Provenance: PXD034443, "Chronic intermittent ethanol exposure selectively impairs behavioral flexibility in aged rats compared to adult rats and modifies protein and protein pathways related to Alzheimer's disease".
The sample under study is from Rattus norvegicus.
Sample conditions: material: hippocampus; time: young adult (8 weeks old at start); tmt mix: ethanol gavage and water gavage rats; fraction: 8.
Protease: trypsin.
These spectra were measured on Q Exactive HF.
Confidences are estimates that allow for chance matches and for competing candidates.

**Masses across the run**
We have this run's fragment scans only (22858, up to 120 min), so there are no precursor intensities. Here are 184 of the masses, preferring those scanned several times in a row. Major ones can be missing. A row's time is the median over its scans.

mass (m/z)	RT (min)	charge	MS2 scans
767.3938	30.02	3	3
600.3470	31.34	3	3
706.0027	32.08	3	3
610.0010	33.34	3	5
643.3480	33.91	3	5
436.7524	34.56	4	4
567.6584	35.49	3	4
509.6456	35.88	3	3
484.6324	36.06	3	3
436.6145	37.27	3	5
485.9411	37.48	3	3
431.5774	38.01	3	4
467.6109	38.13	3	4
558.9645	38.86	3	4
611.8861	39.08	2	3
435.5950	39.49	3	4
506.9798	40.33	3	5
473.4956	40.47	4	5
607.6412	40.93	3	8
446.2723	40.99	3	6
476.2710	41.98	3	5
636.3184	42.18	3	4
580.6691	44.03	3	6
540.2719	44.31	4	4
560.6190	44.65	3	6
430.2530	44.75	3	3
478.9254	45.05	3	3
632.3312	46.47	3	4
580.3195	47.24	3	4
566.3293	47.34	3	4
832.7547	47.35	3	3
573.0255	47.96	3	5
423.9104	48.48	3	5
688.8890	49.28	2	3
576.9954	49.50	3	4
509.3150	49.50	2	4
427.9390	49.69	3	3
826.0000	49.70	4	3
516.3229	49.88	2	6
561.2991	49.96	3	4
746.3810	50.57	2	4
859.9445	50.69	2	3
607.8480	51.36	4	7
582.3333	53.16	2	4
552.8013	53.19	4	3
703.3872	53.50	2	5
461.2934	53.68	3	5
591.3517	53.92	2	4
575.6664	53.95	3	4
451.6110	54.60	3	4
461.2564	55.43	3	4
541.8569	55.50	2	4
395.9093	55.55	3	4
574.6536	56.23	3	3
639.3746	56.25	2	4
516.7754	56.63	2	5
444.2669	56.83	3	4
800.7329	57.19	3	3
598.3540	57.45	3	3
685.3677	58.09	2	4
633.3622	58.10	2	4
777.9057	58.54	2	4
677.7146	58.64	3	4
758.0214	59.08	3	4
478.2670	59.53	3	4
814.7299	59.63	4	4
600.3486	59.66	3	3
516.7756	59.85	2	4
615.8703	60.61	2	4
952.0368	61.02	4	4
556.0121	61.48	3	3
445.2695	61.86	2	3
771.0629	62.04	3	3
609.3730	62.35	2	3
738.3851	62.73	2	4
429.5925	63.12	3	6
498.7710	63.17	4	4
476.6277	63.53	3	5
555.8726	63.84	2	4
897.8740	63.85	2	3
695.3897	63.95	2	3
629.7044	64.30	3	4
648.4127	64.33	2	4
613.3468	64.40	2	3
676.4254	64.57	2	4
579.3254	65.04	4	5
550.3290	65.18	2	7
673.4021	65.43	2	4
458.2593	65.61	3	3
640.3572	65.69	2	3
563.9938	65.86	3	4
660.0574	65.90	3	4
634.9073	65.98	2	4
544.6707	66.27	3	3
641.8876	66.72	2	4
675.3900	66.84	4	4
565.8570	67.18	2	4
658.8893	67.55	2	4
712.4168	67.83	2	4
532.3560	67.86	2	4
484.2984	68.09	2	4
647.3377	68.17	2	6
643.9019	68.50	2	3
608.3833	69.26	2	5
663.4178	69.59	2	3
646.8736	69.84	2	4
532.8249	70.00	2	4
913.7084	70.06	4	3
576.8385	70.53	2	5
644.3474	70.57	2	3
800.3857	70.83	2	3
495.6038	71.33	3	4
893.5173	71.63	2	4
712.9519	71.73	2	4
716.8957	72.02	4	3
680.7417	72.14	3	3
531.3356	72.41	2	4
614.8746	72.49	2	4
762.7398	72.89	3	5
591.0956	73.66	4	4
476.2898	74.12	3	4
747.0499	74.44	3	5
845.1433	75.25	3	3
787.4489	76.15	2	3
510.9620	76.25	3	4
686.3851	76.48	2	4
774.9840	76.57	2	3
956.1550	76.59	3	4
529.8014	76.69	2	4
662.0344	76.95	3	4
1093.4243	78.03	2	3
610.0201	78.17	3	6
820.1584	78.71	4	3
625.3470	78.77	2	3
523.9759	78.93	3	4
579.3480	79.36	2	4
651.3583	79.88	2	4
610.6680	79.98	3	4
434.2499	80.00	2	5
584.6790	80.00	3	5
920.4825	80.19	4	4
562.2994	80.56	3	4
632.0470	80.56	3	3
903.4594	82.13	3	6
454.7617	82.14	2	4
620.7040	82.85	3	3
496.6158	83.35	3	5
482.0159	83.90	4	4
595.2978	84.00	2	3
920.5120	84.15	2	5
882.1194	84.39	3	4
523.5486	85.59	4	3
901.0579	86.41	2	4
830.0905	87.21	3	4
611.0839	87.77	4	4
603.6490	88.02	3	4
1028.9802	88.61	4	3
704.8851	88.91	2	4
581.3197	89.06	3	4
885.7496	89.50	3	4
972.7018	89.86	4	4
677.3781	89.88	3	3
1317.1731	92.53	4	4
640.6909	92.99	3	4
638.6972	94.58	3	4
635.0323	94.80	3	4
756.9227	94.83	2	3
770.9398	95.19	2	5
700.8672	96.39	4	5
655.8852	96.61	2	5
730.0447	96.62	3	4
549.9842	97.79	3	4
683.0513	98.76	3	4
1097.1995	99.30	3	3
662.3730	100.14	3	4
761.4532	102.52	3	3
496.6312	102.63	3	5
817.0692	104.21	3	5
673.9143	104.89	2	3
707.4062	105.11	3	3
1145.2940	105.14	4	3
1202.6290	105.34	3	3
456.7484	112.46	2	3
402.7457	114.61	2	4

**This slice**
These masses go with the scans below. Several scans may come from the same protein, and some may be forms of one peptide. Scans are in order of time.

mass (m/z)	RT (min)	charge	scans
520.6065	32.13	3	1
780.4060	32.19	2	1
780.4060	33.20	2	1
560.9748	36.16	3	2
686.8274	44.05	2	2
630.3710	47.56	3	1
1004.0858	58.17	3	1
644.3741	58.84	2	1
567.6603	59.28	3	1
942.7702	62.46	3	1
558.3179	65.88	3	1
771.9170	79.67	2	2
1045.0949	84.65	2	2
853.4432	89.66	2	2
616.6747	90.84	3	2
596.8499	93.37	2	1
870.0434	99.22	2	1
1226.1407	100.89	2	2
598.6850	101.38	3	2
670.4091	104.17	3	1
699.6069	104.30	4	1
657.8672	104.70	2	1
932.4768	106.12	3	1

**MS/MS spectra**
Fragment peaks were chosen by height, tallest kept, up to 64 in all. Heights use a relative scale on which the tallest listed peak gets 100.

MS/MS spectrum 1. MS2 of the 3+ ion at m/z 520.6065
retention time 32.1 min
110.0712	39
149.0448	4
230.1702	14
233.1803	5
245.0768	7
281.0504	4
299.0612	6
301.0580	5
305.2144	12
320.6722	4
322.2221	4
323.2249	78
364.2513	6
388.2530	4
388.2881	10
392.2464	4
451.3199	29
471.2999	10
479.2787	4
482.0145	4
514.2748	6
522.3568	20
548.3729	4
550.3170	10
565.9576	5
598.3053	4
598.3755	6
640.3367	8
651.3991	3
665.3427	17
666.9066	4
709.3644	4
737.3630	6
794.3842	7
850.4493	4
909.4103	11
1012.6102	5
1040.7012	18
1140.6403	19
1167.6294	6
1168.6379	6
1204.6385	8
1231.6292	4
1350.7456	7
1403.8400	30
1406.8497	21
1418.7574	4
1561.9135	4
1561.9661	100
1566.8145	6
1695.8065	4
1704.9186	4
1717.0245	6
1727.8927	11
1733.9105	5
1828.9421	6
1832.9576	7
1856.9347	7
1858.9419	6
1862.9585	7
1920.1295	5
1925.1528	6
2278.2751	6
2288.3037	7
First choice: [TMTpro]-SSAN[Deamidated]EDEAK[TMTpro] (very strong, 99%)
Peak identities:
tag ion	305.2144
a1+	364.2513
b1+	392.2464
y1+	451.3199
b2+	479.2787
y2+	522.3568
b3+	550.3170
y3+	651.3991
b4+	665.3427
b5+	794.3842
b6+	909.4103

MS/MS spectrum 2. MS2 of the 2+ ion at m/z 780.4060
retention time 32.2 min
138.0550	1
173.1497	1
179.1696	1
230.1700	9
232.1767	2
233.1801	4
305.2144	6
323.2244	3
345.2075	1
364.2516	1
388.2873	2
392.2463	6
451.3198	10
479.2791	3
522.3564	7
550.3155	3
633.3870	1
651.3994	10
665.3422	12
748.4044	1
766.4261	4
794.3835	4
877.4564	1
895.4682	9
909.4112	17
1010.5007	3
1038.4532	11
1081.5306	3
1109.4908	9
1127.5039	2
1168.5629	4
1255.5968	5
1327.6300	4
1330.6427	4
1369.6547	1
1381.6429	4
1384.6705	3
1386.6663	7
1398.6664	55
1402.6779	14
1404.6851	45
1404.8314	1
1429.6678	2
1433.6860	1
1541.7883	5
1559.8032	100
Same neutral mass as scan 1, at another charge and at about the same time. The peaks in common include scan 1's b2+, b3+, b4+, b5+, b6+, y1+, y2+ and y3+.
First choice: [TMTpro]-SSAN[Deamidated]EDEAK[TMTpro] (very strong, 99%)
Peak identities:
tag ion	305.2144
a1+	364.2516
b1+	392.2463
y1+	451.3198
b2+	479.2791
y2+	522.3564
b3+	550.3155
y3-H2O+	633.3870
y3+	651.3994
b4+	665.3422
y4+	766.4261
b5+	794.3835
y5-H2O+	877.4564
y5+	895.4682
b6+	909.4112
y6+	1010.5007
b7+	1038.4532
y7+	1081.5306
b8+	1109.4908
y8+	1168.5629
p+	1559.8032

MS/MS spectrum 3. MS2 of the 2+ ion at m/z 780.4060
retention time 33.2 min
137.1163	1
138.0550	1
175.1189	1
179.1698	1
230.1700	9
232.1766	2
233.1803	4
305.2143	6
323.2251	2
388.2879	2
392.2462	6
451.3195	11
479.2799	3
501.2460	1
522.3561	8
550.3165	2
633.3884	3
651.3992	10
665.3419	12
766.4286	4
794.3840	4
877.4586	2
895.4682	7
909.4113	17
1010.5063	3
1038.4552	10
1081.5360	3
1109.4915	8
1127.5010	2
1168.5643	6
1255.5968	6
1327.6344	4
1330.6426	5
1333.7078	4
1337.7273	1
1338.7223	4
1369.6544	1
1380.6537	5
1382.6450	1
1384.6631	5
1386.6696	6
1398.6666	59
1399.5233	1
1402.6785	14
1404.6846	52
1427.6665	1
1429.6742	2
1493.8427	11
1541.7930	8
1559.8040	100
Same precursor as scan 2. The peaks in common include scan 2's b8+, y1+, y2+, y3+, y4+, y5+, y7+ and y8+.
First choice: [TMTpro]-SSAN[Deamidated]EDEAK[TMTpro] (very strong, 99%)
Peak identities:
tag ion	305.2143
b1+	392.2462
y1+	451.3195
b2+	479.2799
y2+	522.3561
b3+	550.3165
y3-H2O+	633.3884
y3+	651.3992
b4+	665.3419
y4+	766.4286
b5+	794.3840
y5-H2O+	877.4586
y5+	895.4682
b6+	909.4113
b7+	1038.4552
y7+	1081.5360
b8+	1109.4915
y8+	1168.5643
p+	1559.8040

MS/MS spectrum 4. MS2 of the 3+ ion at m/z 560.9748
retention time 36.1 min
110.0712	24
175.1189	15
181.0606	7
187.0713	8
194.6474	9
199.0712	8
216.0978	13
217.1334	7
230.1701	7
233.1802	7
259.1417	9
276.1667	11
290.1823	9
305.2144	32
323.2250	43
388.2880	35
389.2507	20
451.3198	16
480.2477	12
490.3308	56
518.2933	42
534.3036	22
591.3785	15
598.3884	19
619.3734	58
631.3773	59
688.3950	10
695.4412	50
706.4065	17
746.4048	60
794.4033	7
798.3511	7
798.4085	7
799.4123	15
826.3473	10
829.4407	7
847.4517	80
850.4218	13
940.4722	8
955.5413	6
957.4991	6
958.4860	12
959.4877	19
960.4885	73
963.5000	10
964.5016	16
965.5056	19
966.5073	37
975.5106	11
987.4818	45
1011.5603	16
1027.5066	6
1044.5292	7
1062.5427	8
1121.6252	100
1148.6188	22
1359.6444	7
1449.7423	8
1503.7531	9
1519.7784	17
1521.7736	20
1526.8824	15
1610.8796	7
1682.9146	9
First choice: K[TMTpro]GESQTDIEITR (very strong, 99%)
Peak identities:
y1+	175.1189
y2-NH3+	259.1417
y2+	276.1667
tag ion	305.2144
y3+	389.2507
b2+	490.3308
y4+	518.2933
a3+	591.3785
b3+	619.3734
y5+	631.3773
b4-H2O+	688.3950
b4+	706.4065
y6+	746.4048
y7-H2O+	829.4407
y7+	847.4517
y8-H2O+	957.4991
y8-NH3+	958.4860
y8+	975.5106
y9-H2O+	1044.5292
y9+	1062.5427

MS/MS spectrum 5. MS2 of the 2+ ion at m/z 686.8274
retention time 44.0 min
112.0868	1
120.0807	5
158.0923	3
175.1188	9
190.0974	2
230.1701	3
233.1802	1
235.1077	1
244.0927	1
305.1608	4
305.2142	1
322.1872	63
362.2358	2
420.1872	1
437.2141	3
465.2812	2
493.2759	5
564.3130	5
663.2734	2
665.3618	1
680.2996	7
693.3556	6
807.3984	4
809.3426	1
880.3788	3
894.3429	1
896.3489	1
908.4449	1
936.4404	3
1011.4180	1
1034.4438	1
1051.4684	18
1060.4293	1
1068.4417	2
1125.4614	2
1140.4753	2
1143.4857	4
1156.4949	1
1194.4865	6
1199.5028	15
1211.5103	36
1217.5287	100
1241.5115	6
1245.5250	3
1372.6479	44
First choice: [TMTpro]-GMAENEDFR (very strong, 99%)
Peak identities:
immonium R-NH3	112.0868
immonium F	120.0807
y1-NH3+	158.0923
y1+	175.1188
y2-NH3+	305.1608
tag ion	305.2142
y2+	322.1872
b1+	362.2358
y3-NH3+	420.1872
y3+	437.2141
a2+	465.2812
b2+	493.2759
b3+	564.3130
y5-NH3+	663.2734
a4+	665.3618
y5+	680.2996
b4+	693.3556
b5+	807.3984
y6+	809.3426
y7+	880.3788
a6+	908.4449
b6+	936.4404
y8+	1011.4180
b7-NH3+	1034.4438
b7+	1051.4684
p+	1372.6479

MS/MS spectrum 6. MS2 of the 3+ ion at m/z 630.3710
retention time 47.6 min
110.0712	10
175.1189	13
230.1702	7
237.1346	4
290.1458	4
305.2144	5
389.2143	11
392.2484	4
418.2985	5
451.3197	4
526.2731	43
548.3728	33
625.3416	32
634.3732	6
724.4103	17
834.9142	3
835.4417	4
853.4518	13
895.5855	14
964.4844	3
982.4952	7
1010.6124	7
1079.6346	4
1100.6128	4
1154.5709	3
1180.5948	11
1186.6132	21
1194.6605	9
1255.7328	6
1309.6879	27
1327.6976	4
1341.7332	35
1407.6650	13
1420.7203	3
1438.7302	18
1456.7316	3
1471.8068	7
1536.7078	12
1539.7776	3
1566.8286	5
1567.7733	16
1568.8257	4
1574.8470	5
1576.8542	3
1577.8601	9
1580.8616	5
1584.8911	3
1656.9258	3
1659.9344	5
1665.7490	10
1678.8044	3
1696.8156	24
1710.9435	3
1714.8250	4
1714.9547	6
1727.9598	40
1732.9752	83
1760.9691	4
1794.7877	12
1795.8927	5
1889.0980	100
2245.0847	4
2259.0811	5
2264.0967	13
First choice: [TMTpro]-ITDC[Carbamidomethyl]K[TMTpro]DPK[TMTpro] (weak, 40%)
Peak identities:
tag ion	305.2144
b1+	418.2985
y1+	451.3197
y2+	548.3728
b3+	634.3732
y5+	1255.7328
b6+	1341.7332
y7+	1471.8068
p+	1889.0980

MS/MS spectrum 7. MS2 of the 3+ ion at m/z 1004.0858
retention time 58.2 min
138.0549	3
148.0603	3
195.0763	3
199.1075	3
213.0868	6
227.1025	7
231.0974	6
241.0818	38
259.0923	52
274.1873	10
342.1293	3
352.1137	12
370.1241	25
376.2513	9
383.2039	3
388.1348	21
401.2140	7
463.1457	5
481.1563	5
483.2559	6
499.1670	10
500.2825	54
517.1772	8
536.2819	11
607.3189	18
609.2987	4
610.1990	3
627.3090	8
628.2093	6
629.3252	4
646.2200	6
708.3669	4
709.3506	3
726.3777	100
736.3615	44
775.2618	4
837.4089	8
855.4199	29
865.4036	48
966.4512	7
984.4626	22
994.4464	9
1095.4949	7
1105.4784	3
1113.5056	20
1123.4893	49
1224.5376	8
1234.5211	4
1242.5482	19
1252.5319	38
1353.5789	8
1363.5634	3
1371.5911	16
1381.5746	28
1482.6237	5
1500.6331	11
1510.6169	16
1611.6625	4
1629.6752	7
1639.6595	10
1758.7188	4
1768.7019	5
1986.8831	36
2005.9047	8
First choice: [TMTpro]-AC[Carbamidomethyl]AEEEEEEEEEEEEEPEPERV (very strong, 99%)
Peak identities:
int. EP-CO	199.1075
int. EP	227.1025
int. EE-CO	231.0974
int. EE-H2O	241.0818
int. EE	259.0923
y2+	274.1873
int. EEE-H2O	370.1241
b1+	376.2513
int. PER	383.2039
int. EEE	388.1348
y4-NH3+	483.2559
y4+	500.2825
int. EEEE	517.1772
b2+	536.2819
b3+	607.3189
int. PEPER	609.2987
y5+	629.3252
y6-H2O+	708.3669
y6-NH3+	709.3506
y6+	726.3777
b4+	736.3615
y7-H2O+	837.4089
y7+	855.4199
b5+	865.4036
y8-H2O+	966.4512
y8+	984.4626
b6+	994.4464
y9-H2O+	1095.4949
b7-H2O+	1105.4784
y9+	1113.5056
b7+	1123.4893
y10-H2O+	1224.5376
b8-H2O+	1234.5211
y10+	1242.5482
b8+	1252.5319
y11-H2O+	1353.5789
b9-H2O+	1363.5634
y11+	1371.5911
b9+	1381.5746
y12-H2O+	1482.6237
y12+	1500.6331
b10+	1510.6169
y13-H2O+	1611.6625
y13+	1629.6752
b11+	1639.6595
y14+	1758.7188
b12+	1768.7019

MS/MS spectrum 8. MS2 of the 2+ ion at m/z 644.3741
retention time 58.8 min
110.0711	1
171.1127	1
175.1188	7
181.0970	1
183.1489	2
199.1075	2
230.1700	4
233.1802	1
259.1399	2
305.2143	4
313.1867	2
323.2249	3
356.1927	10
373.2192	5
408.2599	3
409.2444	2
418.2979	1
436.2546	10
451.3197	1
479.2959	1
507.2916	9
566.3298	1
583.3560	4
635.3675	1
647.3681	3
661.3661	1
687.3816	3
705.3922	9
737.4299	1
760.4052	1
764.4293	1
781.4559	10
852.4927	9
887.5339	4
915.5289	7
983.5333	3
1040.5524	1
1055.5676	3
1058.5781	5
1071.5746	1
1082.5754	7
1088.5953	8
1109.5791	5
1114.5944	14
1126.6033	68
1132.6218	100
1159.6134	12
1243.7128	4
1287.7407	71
First choice: [TMTpro]-MAPTPIPTR (very strong, 99%)
Peak identities:
y1+	175.1188
y2-NH3+	259.1399
tag ion	305.2143
y3-NH3+	356.1927
y3+	373.2192
a1+	408.2599
int. PTPI	409.2444
b1+	436.2546
a2+	479.2959
b2+	507.2916
y5-NH3+	566.3298
y5+	583.3560
p-H2O++	635.3675
b4-H2O+	687.3816
b4+	705.3922
y7-NH3+	764.4293
y7+	781.4559
y8+	852.4927
a6+	887.5339
b6+	915.5289
p+	1287.7407

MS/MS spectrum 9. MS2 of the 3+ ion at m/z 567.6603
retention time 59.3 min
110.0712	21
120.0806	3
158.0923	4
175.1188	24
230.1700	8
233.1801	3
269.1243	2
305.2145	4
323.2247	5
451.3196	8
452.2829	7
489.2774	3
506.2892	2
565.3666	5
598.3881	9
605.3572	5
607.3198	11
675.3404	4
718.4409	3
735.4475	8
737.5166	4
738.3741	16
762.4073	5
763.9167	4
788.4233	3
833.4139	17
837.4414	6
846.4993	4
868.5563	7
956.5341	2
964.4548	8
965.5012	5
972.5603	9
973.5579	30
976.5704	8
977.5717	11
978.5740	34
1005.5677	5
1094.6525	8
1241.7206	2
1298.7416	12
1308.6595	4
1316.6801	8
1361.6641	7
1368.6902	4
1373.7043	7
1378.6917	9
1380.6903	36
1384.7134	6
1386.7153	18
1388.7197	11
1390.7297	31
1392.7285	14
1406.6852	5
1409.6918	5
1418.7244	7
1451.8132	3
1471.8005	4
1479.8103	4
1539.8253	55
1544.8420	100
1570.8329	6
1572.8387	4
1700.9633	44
First choice: [TMTpro]-K[TMTpro]MPEFGVER (strong, 90%)
Peak identities:
immonium F	120.0806
y1-NH3+	158.0923
y1+	175.1188
tag ion	305.2145
y5+	607.3198
b1+	737.5166
y7+	833.4139
b2+	868.5563
y8+	964.4548
b4+	1094.6525
b5+	1241.7206
b6+	1298.7416
p+	1700.9633
Probable co-eluting peptide: [TMTpro]-FGNDVQHFK[TMTpro]/3 at m/z 567.32, with y1+ 451.3196, y2+ 598.3881, y3+ 735.4475, b4+ 738.3741, b5+ 837.4414, b6+ 965.5012

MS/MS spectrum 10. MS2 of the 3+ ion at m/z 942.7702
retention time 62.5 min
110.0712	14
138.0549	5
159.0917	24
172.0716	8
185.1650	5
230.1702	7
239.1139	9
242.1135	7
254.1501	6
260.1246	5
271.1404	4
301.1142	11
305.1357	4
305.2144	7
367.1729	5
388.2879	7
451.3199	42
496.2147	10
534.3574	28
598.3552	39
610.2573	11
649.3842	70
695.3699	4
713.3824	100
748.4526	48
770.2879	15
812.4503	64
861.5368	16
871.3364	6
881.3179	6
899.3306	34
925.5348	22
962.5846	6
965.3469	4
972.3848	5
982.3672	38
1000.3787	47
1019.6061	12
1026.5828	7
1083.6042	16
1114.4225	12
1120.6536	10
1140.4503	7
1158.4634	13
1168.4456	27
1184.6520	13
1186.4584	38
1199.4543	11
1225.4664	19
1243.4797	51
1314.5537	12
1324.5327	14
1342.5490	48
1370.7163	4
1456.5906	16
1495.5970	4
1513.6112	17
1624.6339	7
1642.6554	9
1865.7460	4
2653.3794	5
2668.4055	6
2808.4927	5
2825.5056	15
First choice: HTQENC[Carbamidomethyl]ETWGVNGETGTLVDM[Oxidation]K[TMTpro] (very strong, 99%)
Peak identities:
immonium H	110.0712
immonium W	159.0917
int. NG	172.0716
b2+	239.1139
int. TGT-H2O	242.1135
int. TGT	260.1246
int. GVN	271.1404
int. NGE	301.1142
tag ion	305.2144
b3+	367.1729
y1+	451.3199
b4+	496.2147
y2-CH4SO+	534.3574
y2+	598.3552
b5+	610.2573
y3-CH4SO+	649.3842
y3-H2O+	695.3699
y3+	713.3824
y4-CH4SO+	748.4526
b6+	770.2879
y4+	812.4503
y5-CH4SO+	861.5368
a7+	871.3364
b7-H2O+	881.3179
b7+	899.3306
y5+	925.5348
y6-CH4SO+	962.5846
a8+	972.3848
b8-H2O+	982.3672
b8+	1000.3787
y7-CH4SO+	1019.6061
y6+	1026.5828
y7+	1083.6042
y8-CH4SO+	1120.6536
a9+	1158.4634
b9-H2O+	1168.4456
y8+	1184.6520
b9+	1186.4584
b10-H2O+	1225.4664
b10+	1243.4797
a11+	1314.5537
b11-H2O+	1324.5327
b11+	1342.5490
y10+	1370.7163
b12+	1456.5906
b13-H2O+	1495.5970
b13+	1513.6112
b14-H2O+	1624.6339
b14+	1642.6554

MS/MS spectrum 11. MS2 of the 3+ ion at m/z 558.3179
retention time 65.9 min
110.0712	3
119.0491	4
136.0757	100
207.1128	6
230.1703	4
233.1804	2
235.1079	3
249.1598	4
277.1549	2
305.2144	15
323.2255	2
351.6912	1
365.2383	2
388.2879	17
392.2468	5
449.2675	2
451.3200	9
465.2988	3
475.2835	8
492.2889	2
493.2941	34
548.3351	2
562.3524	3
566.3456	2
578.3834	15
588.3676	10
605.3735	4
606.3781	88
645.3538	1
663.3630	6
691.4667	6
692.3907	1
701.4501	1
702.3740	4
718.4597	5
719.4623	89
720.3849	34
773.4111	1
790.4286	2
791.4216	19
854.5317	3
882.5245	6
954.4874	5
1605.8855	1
First choice: [TMTpro]-STILYAGN[Ammonia-loss]DK[TMTpro] (moderate, 75%)
Peak identities:
immonium Y	136.0757
int. YA-CO	207.1128
int. YA	235.1079
int. LY-CO	249.1598
int. LY	277.1549
tag ion	305.2144
y4-H2O++	351.6912
b1+	392.2468
y1+	451.3200
a2+	465.2988
b2-H2O+	475.2835
b2+	493.2941
y2-H2O+	548.3351
y2+	566.3456
a3+	578.3834
b3-H2O+	588.3676
b3+	606.3781
y3-H2O+	645.3538
y3+	663.3630
a4+	691.4667
b4-H2O+	701.4501
y4-H2O+	702.3740
b4+	719.4623
y4+	720.3849
y5-H2O+	773.4111
y5+	791.4216
a5+	854.5317
b5+	882.5245
y6+	954.4874

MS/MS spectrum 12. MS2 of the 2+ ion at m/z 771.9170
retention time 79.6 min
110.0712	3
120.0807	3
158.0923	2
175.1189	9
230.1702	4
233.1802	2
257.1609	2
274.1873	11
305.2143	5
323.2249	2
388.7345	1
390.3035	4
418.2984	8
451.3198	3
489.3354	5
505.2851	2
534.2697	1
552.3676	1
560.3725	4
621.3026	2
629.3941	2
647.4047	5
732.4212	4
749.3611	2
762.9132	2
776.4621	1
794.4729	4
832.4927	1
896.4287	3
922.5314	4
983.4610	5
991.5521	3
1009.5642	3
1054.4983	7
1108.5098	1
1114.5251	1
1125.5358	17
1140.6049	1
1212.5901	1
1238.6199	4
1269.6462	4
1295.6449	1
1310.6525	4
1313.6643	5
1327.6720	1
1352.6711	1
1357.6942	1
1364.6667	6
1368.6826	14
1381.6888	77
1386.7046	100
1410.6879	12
First choice: [TMTpro]-LAASFQSMEVR (very strong, 99%)
Peak identities:
immonium F	120.0807
y1-NH3+	158.0923
y1+	175.1189
y2-NH3+	257.1609
y2+	274.1873
tag ion	305.2143
a1+	390.3035
b1+	418.2984
b2+	489.3354
y4+	534.2697
b3+	560.3725
y5+	621.3026
b4-H2O+	629.3941
b4+	647.4047
y6+	749.3611
p-H2O++	762.9132
b5-H2O+	776.4621
b5+	794.4729
y7+	896.4287
b6+	922.5314
y8+	983.4610
b7-H2O+	991.5521
b7+	1009.5642
y9+	1054.4983
y10-NH3+	1108.5098
y10+	1125.5358
b8+	1140.6049
b9+	1269.6462

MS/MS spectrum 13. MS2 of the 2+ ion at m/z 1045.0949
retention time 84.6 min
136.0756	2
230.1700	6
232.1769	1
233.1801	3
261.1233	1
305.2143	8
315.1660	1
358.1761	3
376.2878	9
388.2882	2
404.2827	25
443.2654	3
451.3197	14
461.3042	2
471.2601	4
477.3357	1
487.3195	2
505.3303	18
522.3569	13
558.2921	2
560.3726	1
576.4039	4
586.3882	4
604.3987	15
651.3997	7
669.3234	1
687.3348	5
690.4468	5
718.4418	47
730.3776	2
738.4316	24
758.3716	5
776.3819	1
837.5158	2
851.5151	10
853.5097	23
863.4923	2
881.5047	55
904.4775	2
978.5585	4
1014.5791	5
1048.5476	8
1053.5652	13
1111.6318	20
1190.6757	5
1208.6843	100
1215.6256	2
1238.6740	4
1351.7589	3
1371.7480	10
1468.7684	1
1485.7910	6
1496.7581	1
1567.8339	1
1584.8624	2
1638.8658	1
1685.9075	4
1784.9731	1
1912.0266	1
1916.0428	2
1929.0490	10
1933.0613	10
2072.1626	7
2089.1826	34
First choice: [TMTpro]-VTVNYPPYISEAK[TMTpro] (very strong, 99%)
Peak identities:
immonium Y	136.0756
int. YP	261.1233
tag ion	305.2143
int. TVN	315.1660
int. YPP	358.1761
a1+	376.2878
b1+	404.2827
y1+	451.3197
int. PPYI	471.2601
a2+	477.3357
b2-H2O+	487.3195
b2+	505.3303
y2+	522.3569
int. PPYIS	558.2921
a3+	576.4039
b3-H2O+	586.3882
b3+	604.3987
y3+	651.3997
int. PPYISE	687.3348
a4+	690.4468
b4+	718.4418
y4+	738.4316
y5+	851.5151
a5+	853.5097
b5-H2O+	863.4923
b5+	881.5047
b6+	978.5585
y6+	1014.5791
y7+	1111.6318
y8-H2O+	1190.6757
y8+	1208.6843
b8+	1238.6740
b9+	1351.7589
y9+	1371.7480
y10-NH3+	1468.7684
y10+	1485.7910
b11+	1567.8339
y11+	1584.8624
b12+	1638.8658
y12+	1685.9075
p+	2089.1826

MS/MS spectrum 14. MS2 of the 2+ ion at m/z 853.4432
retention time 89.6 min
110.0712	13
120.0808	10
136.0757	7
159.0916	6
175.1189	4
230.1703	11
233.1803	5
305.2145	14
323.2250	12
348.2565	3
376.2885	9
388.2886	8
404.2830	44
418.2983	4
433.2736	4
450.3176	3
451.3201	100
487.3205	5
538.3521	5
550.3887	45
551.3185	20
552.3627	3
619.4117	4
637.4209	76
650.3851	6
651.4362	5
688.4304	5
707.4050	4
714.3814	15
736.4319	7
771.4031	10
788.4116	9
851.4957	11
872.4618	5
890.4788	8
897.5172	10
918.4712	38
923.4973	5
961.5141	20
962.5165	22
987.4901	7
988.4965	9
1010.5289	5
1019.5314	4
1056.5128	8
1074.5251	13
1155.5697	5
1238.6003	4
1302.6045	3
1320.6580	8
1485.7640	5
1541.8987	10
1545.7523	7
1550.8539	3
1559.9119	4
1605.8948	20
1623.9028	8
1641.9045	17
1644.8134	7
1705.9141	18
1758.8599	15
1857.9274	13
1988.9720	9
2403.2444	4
First choice: [TMTpro]-VM[Oxidation]YGFC[Trioxidation]SVK[TMTpro] (strong, 90%)
Peak identities:
immonium F	120.0808
immonium Y	136.0757
tag ion	305.2145
a1+	376.2885
b1+	404.2830
y1+	451.3201
b2-CH4SO+	487.3205
y2+	550.3887
b2+	551.3185
y3-H2O+	619.4117
y3+	637.4209
b3-CH4SO+	650.3851
b4-CH4SO+	707.4050
b3+	714.3814
b4+	771.4031
y4+	788.4116
a5+	890.4788
b5+	918.4712
y7+	1155.5697
y8-CH4SO+	1238.6003
y8+	1302.6045

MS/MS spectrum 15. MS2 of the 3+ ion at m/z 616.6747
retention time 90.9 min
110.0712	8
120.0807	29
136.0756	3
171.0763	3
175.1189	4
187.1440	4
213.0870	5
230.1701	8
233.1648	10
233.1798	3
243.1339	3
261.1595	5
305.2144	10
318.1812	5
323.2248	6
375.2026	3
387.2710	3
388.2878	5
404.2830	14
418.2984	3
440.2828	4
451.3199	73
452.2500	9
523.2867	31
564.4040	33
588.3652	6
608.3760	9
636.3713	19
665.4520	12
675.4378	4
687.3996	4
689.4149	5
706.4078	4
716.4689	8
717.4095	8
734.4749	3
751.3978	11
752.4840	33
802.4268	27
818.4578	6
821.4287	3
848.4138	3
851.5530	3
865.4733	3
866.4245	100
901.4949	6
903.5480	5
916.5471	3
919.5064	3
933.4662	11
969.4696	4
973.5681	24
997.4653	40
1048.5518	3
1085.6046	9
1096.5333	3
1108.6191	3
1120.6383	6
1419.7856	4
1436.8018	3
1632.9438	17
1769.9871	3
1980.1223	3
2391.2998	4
First choice: [TMTpro]-M[Oxidation]ALDDMVSTLK[TMTpro] (very strong, 99%)
Peak identities:
tag ion	305.2144
y1+	451.3199
b1+	452.2500
b2+	523.2867
y2+	564.4040
a3+	608.3760
b3+	636.3713
y3+	665.4520
b4-CH4SO+	687.3996
y4-H2O+	734.4749
b4+	751.3978
y4+	752.4840
b5-CH4SO+	802.4268
b5-H2O+	848.4138
y5+	851.5530
b5+	866.4245
b6-CH4SO+	933.4662
a6+	969.4696
b6+	997.4653
b7+	1096.5333

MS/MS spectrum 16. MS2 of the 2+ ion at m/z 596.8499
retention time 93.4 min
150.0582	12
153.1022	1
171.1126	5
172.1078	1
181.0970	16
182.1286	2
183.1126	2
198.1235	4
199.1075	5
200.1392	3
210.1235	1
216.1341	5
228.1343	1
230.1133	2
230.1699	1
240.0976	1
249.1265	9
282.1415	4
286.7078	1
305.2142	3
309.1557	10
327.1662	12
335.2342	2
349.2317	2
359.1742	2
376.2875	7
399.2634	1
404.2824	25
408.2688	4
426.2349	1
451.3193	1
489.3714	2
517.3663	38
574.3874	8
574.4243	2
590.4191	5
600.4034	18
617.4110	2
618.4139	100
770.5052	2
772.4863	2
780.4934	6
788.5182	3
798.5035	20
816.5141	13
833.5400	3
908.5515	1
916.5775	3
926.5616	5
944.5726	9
First choice: [TMTpro]-VLTPTQVM (very strong, 99%)
Peak identities:
y1+	150.0582
int. TP-CO	171.1126
int. TP-H2O	181.0970
int. TP	199.1075
int. QV-CO	200.1392
int. QV	228.1343
int. TQ	230.1133
y2+	249.1265
tag ion	305.2142
int. PTQ-H2O	309.1557
int. PTQ	327.1662
y3-H2O+	359.1742
a1+	376.2875
b1+	404.2824
int. PTQV	426.2349
a2+	489.3714
b2+	517.3663
a3+	590.4191
b3-H2O+	600.4034
b3+	618.4139
a5+	788.5182
b5-H2O+	798.5035
b5+	816.5141
a6+	916.5775
b6-H2O+	926.5616
b6+	944.5726

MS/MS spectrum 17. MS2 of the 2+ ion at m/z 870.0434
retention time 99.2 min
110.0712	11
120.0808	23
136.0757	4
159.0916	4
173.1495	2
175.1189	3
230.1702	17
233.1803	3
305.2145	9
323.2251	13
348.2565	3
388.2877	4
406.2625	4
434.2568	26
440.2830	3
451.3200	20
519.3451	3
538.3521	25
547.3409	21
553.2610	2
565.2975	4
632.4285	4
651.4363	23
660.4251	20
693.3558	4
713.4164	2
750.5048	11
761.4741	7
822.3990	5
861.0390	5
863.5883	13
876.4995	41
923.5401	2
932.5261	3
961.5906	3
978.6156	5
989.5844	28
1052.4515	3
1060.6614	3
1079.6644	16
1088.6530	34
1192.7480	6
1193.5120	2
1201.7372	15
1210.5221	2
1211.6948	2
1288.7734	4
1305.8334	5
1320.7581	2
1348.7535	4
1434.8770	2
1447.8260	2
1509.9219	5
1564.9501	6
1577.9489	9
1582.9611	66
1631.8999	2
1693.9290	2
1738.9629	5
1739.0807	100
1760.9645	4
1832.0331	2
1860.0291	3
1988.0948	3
First choice: [TMTpro]-Q[Deamidated]LITDLVISK[TMTpro] (very strong, 99%)
Peak identities:
tag ion	305.2145
a1+	406.2625
b1+	434.2568
y1+	451.3200
a2+	519.3451
y2+	538.3521
b2+	547.3409
a3+	632.4285
y3+	651.4363
b3+	660.4251
y4+	750.5048
b4+	761.4741
p-H2O++	861.0390
y5+	863.5883
b5+	876.4995
y6-NH3+	961.5906
y6+	978.6156
b6+	989.5844
a7+	1060.6614
y7+	1079.6644
b7+	1088.6530
y8+	1192.7480
b8+	1201.7372
b9+	1288.7734
y9+	1305.8334
p+	1739.0807

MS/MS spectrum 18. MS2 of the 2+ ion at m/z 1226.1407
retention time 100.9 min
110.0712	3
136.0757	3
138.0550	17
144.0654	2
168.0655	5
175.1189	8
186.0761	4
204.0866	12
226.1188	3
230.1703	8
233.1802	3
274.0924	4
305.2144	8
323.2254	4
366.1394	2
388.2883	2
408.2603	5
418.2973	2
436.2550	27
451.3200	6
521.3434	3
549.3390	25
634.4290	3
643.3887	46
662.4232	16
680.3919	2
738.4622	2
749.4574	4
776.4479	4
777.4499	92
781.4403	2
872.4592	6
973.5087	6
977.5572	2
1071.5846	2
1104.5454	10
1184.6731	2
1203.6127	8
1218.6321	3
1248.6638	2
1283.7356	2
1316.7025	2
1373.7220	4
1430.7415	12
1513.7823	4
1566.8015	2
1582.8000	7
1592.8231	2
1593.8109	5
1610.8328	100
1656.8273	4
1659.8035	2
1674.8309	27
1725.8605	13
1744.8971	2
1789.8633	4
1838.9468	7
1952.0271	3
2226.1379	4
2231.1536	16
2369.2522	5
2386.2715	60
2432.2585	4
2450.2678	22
First choice: [TMTpro]-MLLDPM[Oxidation]GGIVMTNDGNAILR (very strong, 99%)
Peak identities:
y1+	175.1189
tag ion	305.2144
a1+	408.2603
b1+	436.2550
a2+	521.3434
b2+	549.3390
a3+	634.4290
y6+	643.3887
b3+	662.4232
a4+	749.4574
b4+	777.4499
y8+	872.4592
y9+	973.5087
b8-CH4SO+	1071.5846
y10+	1104.5454
b9-CH4SO+	1184.6731
y11+	1203.6127
b9+	1248.6638
b10-CH4SO+	1283.7356
y12+	1316.7025
y13+	1373.7220
y14+	1430.7415
y15-CH4SO+	1513.7823
y16-CH4SO+	1610.8328
y16-H2O+	1656.8273
y16+	1674.8309
y17-CH4SO+	1725.8605
b14-CH4SO+	1744.8971
y17+	1789.8633
y18-CH4SO+	1838.9468
y19-CH4SO+	1952.0271

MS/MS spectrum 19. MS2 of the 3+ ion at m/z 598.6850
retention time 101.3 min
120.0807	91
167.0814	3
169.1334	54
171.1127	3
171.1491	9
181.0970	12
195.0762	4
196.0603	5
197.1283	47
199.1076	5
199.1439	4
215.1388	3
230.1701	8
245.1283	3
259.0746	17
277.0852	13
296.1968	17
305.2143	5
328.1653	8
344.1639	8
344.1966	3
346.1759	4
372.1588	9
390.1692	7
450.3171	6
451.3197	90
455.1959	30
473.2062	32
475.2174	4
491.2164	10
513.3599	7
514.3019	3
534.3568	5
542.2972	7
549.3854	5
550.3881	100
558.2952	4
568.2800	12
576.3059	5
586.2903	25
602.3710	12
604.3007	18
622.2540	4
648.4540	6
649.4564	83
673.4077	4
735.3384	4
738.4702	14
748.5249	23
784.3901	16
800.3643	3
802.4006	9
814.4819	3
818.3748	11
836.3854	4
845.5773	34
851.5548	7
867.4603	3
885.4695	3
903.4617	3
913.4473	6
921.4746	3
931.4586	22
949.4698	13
First choice: EM[Oxidation]LTLPTFPVVVK[TMTpro] (very strong, 99%)
Peak identities:
immonium F	120.0807
int. PV-CO	169.1334
int. PT-CO	171.1127
int. VV-CO	171.1491
int. PT-H2O	181.0970
int. PV	197.1283
int. PT	199.1076
int. VV	199.1439
int. LT	215.1388
int. FP	245.1283
b2-H2O+	259.0746
b2+	277.0852
int. PVV	296.1968
tag ion	305.2143
int. PTF-H2O	328.1653
int. FPV	344.1966
int. PTF	346.1759
b3-H2O+	372.1588
b3+	390.1692
y1+	451.3197
b4-H2O+	473.2062
b4+	491.2164
int. PTFPV	542.2972
y2+	550.3881
a5+	576.3059
b5-H2O+	586.2903
b5+	604.3007
y3+	649.4564
y4+	748.5249
b7-H2O+	784.3901
b7+	802.4006
y5+	845.5773
b8-CH4SO+	885.4695
a8+	921.4746
b8-H2O+	931.4586
b8+	949.4698

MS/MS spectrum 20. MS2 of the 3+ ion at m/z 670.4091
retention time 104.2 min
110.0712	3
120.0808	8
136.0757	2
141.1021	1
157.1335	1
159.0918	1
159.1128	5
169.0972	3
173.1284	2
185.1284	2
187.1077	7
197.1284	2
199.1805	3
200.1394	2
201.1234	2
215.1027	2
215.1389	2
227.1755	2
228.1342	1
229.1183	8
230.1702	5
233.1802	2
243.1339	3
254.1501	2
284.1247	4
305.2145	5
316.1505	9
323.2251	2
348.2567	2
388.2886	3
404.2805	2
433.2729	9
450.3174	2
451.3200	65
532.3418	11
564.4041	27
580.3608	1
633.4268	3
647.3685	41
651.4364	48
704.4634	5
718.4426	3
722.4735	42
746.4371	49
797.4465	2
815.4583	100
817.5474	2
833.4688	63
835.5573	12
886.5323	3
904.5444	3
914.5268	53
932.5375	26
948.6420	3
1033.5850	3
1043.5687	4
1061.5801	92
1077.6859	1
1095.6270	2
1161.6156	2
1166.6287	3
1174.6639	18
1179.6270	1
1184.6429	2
First choice: [TMTpro]-QVDVSVELLASLK[TMTpro] (very strong, 99%)
Peak identities:
int. LA-CO	157.1335
int. VS-CO	159.1128
int. VS-H2O	169.0972
int. SL-CO	173.1284
int. LA	185.1284
int. VS	187.1077
int. LL-CO	199.1805
int. SL	201.1234
int. VD	215.1027
int. EL-CO	215.1389
int. LL	227.1755
int. VE	229.1183
int. EL	243.1339
tag ion	305.2145
int. SVE	316.1505
b1+	433.2729
y1+	451.3200
b2+	532.3418
y2+	564.4041
y8-NH3++	580.3608
y3-H2O+	633.4268
b3+	647.3685
y3+	651.4364
y4-H2O+	704.4634
a4+	718.4426
y4+	722.4735
b4+	746.4371
b5-H2O+	815.4583
y5-H2O+	817.5474
b5+	833.4688
y5+	835.5573
a6+	904.5444
b6-H2O+	914.5268
b6+	932.5375
y6+	948.6420
a7+	1033.5850
b7-H2O+	1043.5687
b7+	1061.5801
y7+	1077.6859
b8+	1174.6639

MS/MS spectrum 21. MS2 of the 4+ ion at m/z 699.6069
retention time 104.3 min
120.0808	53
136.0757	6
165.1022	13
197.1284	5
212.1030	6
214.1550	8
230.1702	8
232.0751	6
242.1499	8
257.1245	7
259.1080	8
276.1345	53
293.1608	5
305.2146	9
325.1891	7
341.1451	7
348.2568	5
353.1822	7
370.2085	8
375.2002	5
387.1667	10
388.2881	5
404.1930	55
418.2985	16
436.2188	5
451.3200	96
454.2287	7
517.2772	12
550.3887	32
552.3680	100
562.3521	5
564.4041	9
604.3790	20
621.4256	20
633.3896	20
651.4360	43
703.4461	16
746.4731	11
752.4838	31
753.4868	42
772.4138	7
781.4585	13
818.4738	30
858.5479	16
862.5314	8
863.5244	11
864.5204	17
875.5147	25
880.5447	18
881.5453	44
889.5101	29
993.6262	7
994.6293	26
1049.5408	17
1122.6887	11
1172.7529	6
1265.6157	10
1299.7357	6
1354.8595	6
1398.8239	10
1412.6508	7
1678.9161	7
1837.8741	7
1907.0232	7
First choice: [TMTpro]-LWVDAC[Carbamidomethyl]SEM[Oxidation]FGGLDIC[Carbamidomethyl]AVK[TMTpro] (very strong, 99%)
Peak identities:
immonium F	120.0808
tag ion	305.2146
int. FGGL	375.2002
b1+	418.2985
y1+	451.3200
y2+	550.3887
b2+	604.3790
y3+	621.4256
b3+	703.4461
y4+	781.4585
b4+	818.4738
b5+	889.5101
b6+	1049.5408
b8+	1265.6157
b9+	1412.6508
b14-CH4SO+	1837.8741

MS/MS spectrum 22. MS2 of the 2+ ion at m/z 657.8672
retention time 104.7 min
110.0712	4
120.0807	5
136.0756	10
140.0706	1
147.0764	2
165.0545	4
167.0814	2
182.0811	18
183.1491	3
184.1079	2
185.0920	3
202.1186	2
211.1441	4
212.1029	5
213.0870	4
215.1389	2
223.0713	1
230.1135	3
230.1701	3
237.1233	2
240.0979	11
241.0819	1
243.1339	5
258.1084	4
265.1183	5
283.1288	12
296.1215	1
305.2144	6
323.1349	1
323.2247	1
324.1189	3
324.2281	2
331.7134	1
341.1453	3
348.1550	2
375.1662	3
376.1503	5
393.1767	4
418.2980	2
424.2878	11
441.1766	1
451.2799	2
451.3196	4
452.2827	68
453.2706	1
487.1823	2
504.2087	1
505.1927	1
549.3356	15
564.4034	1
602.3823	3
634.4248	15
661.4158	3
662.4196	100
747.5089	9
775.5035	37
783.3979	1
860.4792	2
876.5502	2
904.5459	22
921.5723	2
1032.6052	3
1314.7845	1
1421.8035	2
First choice: [TMTpro]-FPLIEQTY (very strong, 99%)
Peak identities:
immonium F	120.0807
immonium Y	136.0756
y1+	182.0811
int. PL-CO	183.1491
int. QT-CO	202.1186
int. PL	211.1441
int. QT-H2O	212.1029
int. IE-CO	215.1389
int. QT	230.1135
int. EQ-H2O	240.0979
int. IE	243.1339
int. EQ	258.1084
y2-H2O+	265.1183
y2+	283.1288
tag ion	305.2144
int. PLI	324.2281
y3-H2O+	393.1767
a1+	424.2878
b1+	452.2827
int. PLIE	453.2706
b2+	549.3356
a3+	634.4248
b3+	662.4196
a4+	747.5089
b4+	775.5035
a5+	876.5502
b5+	904.5459
b6+	1032.6052

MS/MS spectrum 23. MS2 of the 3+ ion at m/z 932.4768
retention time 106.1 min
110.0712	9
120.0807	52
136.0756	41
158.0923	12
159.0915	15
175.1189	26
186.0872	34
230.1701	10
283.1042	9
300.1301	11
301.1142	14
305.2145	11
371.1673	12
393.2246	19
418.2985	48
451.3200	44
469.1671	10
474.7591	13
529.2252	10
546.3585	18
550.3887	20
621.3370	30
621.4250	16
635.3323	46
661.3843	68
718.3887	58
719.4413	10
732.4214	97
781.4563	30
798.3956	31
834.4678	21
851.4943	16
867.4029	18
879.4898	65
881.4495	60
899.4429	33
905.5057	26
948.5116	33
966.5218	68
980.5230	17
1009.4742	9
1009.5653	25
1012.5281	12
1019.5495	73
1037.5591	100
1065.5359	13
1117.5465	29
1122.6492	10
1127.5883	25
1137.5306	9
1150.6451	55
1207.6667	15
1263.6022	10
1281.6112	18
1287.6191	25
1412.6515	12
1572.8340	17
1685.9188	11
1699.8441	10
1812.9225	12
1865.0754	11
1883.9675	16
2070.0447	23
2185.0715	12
The same neutral mass as scan 21, in a different charge state, but 2 min later. A modification may sit on another residue here, which would move the fragments between the two sites. Shared peaks include scan 21's b1+, b9+, y1+, y2+, y3+ and y4+.
First choice: [TMTpro]-LW[Oxidation]VDAC[Carbamidomethyl]SEMFGGLDIC[Carbamidomethyl]AVK[TMTpro] (moderate, 75%)
Peak identities:
immonium F	120.0807
immonium W	159.0915
tag ion	305.2145
b1+	418.2985
y1+	451.3200
y2+	550.3887
y3+	621.4250
b3+	719.4413
y4+	781.4563
b4+	834.4678
b5+	905.5057
y6+	1009.5653
b6+	1065.5359
y7+	1122.6492
b8-H2O+	1263.6022
b8+	1281.6112
b9+	1412.6515

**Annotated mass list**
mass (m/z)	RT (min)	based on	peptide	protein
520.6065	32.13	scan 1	[TMTpro]-SSAN[Deamidated]EDEAK[TMTpro]	Syn2
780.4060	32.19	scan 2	[TMTpro]-SSAN[Deamidated]EDEAK[TMTpro]	Syn2
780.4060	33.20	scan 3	[TMTpro]-SSAN[Deamidated]EDEAK[TMTpro]	Syn2
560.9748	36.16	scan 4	K[TMTpro]GESQTDIEITR	Cct3
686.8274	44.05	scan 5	[TMTpro]-GMAENEDFR	Syn2
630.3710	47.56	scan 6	[TMTpro]-ITDC[Carbamidomethyl]K[TMTpro]DPK[TMTpro] (only a guess)	Cct3, if the peptide is right
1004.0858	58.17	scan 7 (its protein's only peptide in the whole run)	[TMTpro]-AC[Carbamidomethyl]AEEEEEEEEEEEEEPEPERV	Mbd3 (rests on one peptide)
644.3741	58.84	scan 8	[TMTpro]-MAPTPIPTR	Dbn1
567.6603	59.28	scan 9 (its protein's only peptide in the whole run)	[TMTpro]-K[TMTpro]MPEFGVER	Ecsit (rests on one peptide)
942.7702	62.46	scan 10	HTQENC[Carbamidomethyl]ETWGVNGETGTLVDM[Oxidation]K[TMTpro]	Cct3
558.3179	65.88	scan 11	[TMTpro]-STILYAGN[Ammonia-loss]DK[TMTpro] (uncertain)	Ntm (or a close relative), if the peptide is right
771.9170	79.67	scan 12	[TMTpro]-LAASFQSMEVR	Rraga (or a close relative)
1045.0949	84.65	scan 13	[TMTpro]-VTVNYPPYISEAK[TMTpro]	Ntm
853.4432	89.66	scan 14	[TMTpro]-VM[Oxidation]YGFC[Trioxidation]SVK[TMTpro]	Dbn1
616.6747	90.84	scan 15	[TMTpro]-M[Oxidation]ALDDMVSTLK[TMTpro]	Cct3
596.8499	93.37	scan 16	[TMTpro]-VLTPTQVM	Pebp1
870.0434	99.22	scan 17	[TMTpro]-Q[Deamidated]LITDLVISK[TMTpro]	Syn2
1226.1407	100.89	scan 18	[TMTpro]-MLLDPM[Oxidation]GGIVMTNDGNAILR	Cct3
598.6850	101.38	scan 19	EM[Oxidation]LTLPTFPVVVK[TMTpro]	Syn2
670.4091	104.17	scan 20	[TMTpro]-QVDVSVELLASLK[TMTpro]	Fbxo41
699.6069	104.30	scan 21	[TMTpro]-LWVDAC[Carbamidomethyl]SEM[Oxidation]FGGLDIC[Carbamidomethyl]AVK[TMTpro]	Syn2
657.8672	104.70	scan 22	[TMTpro]-FPLIEQTY	Syn2
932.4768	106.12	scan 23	[TMTpro]-LW[Oxidation]VDAC[Carbamidomethyl]SEMFGGLDIC[Carbamidomethyl]AVK[TMTpro] (uncertain)	Syn2, if the peptide is right

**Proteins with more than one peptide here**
- Scans 1, 2, 3, 5, 17, 19, 21 and 22: 6 peptides of Synapsin-2 (Syn2, Q63537). These scans cover residues 192-200, 245-252, 258-270, 356-374, 405-414 and 561-569 of its 586 residues. Scan 23 may belong here too.
- Scans 4, 10, 15 and 18: 4 peptides of T-complex protein 1 subunit gamma (Cct3, Q6P502). These scans cover residues 49-68, 128-138, 249-260 and 470-491 of its 545 residues. Scan 6 may belong here too.
- Scans 8 and 14: 2 peptides of Drebrin (Dbn1, Q07266). These scans cover residues 63-71 and 374-382 of its 707 residues.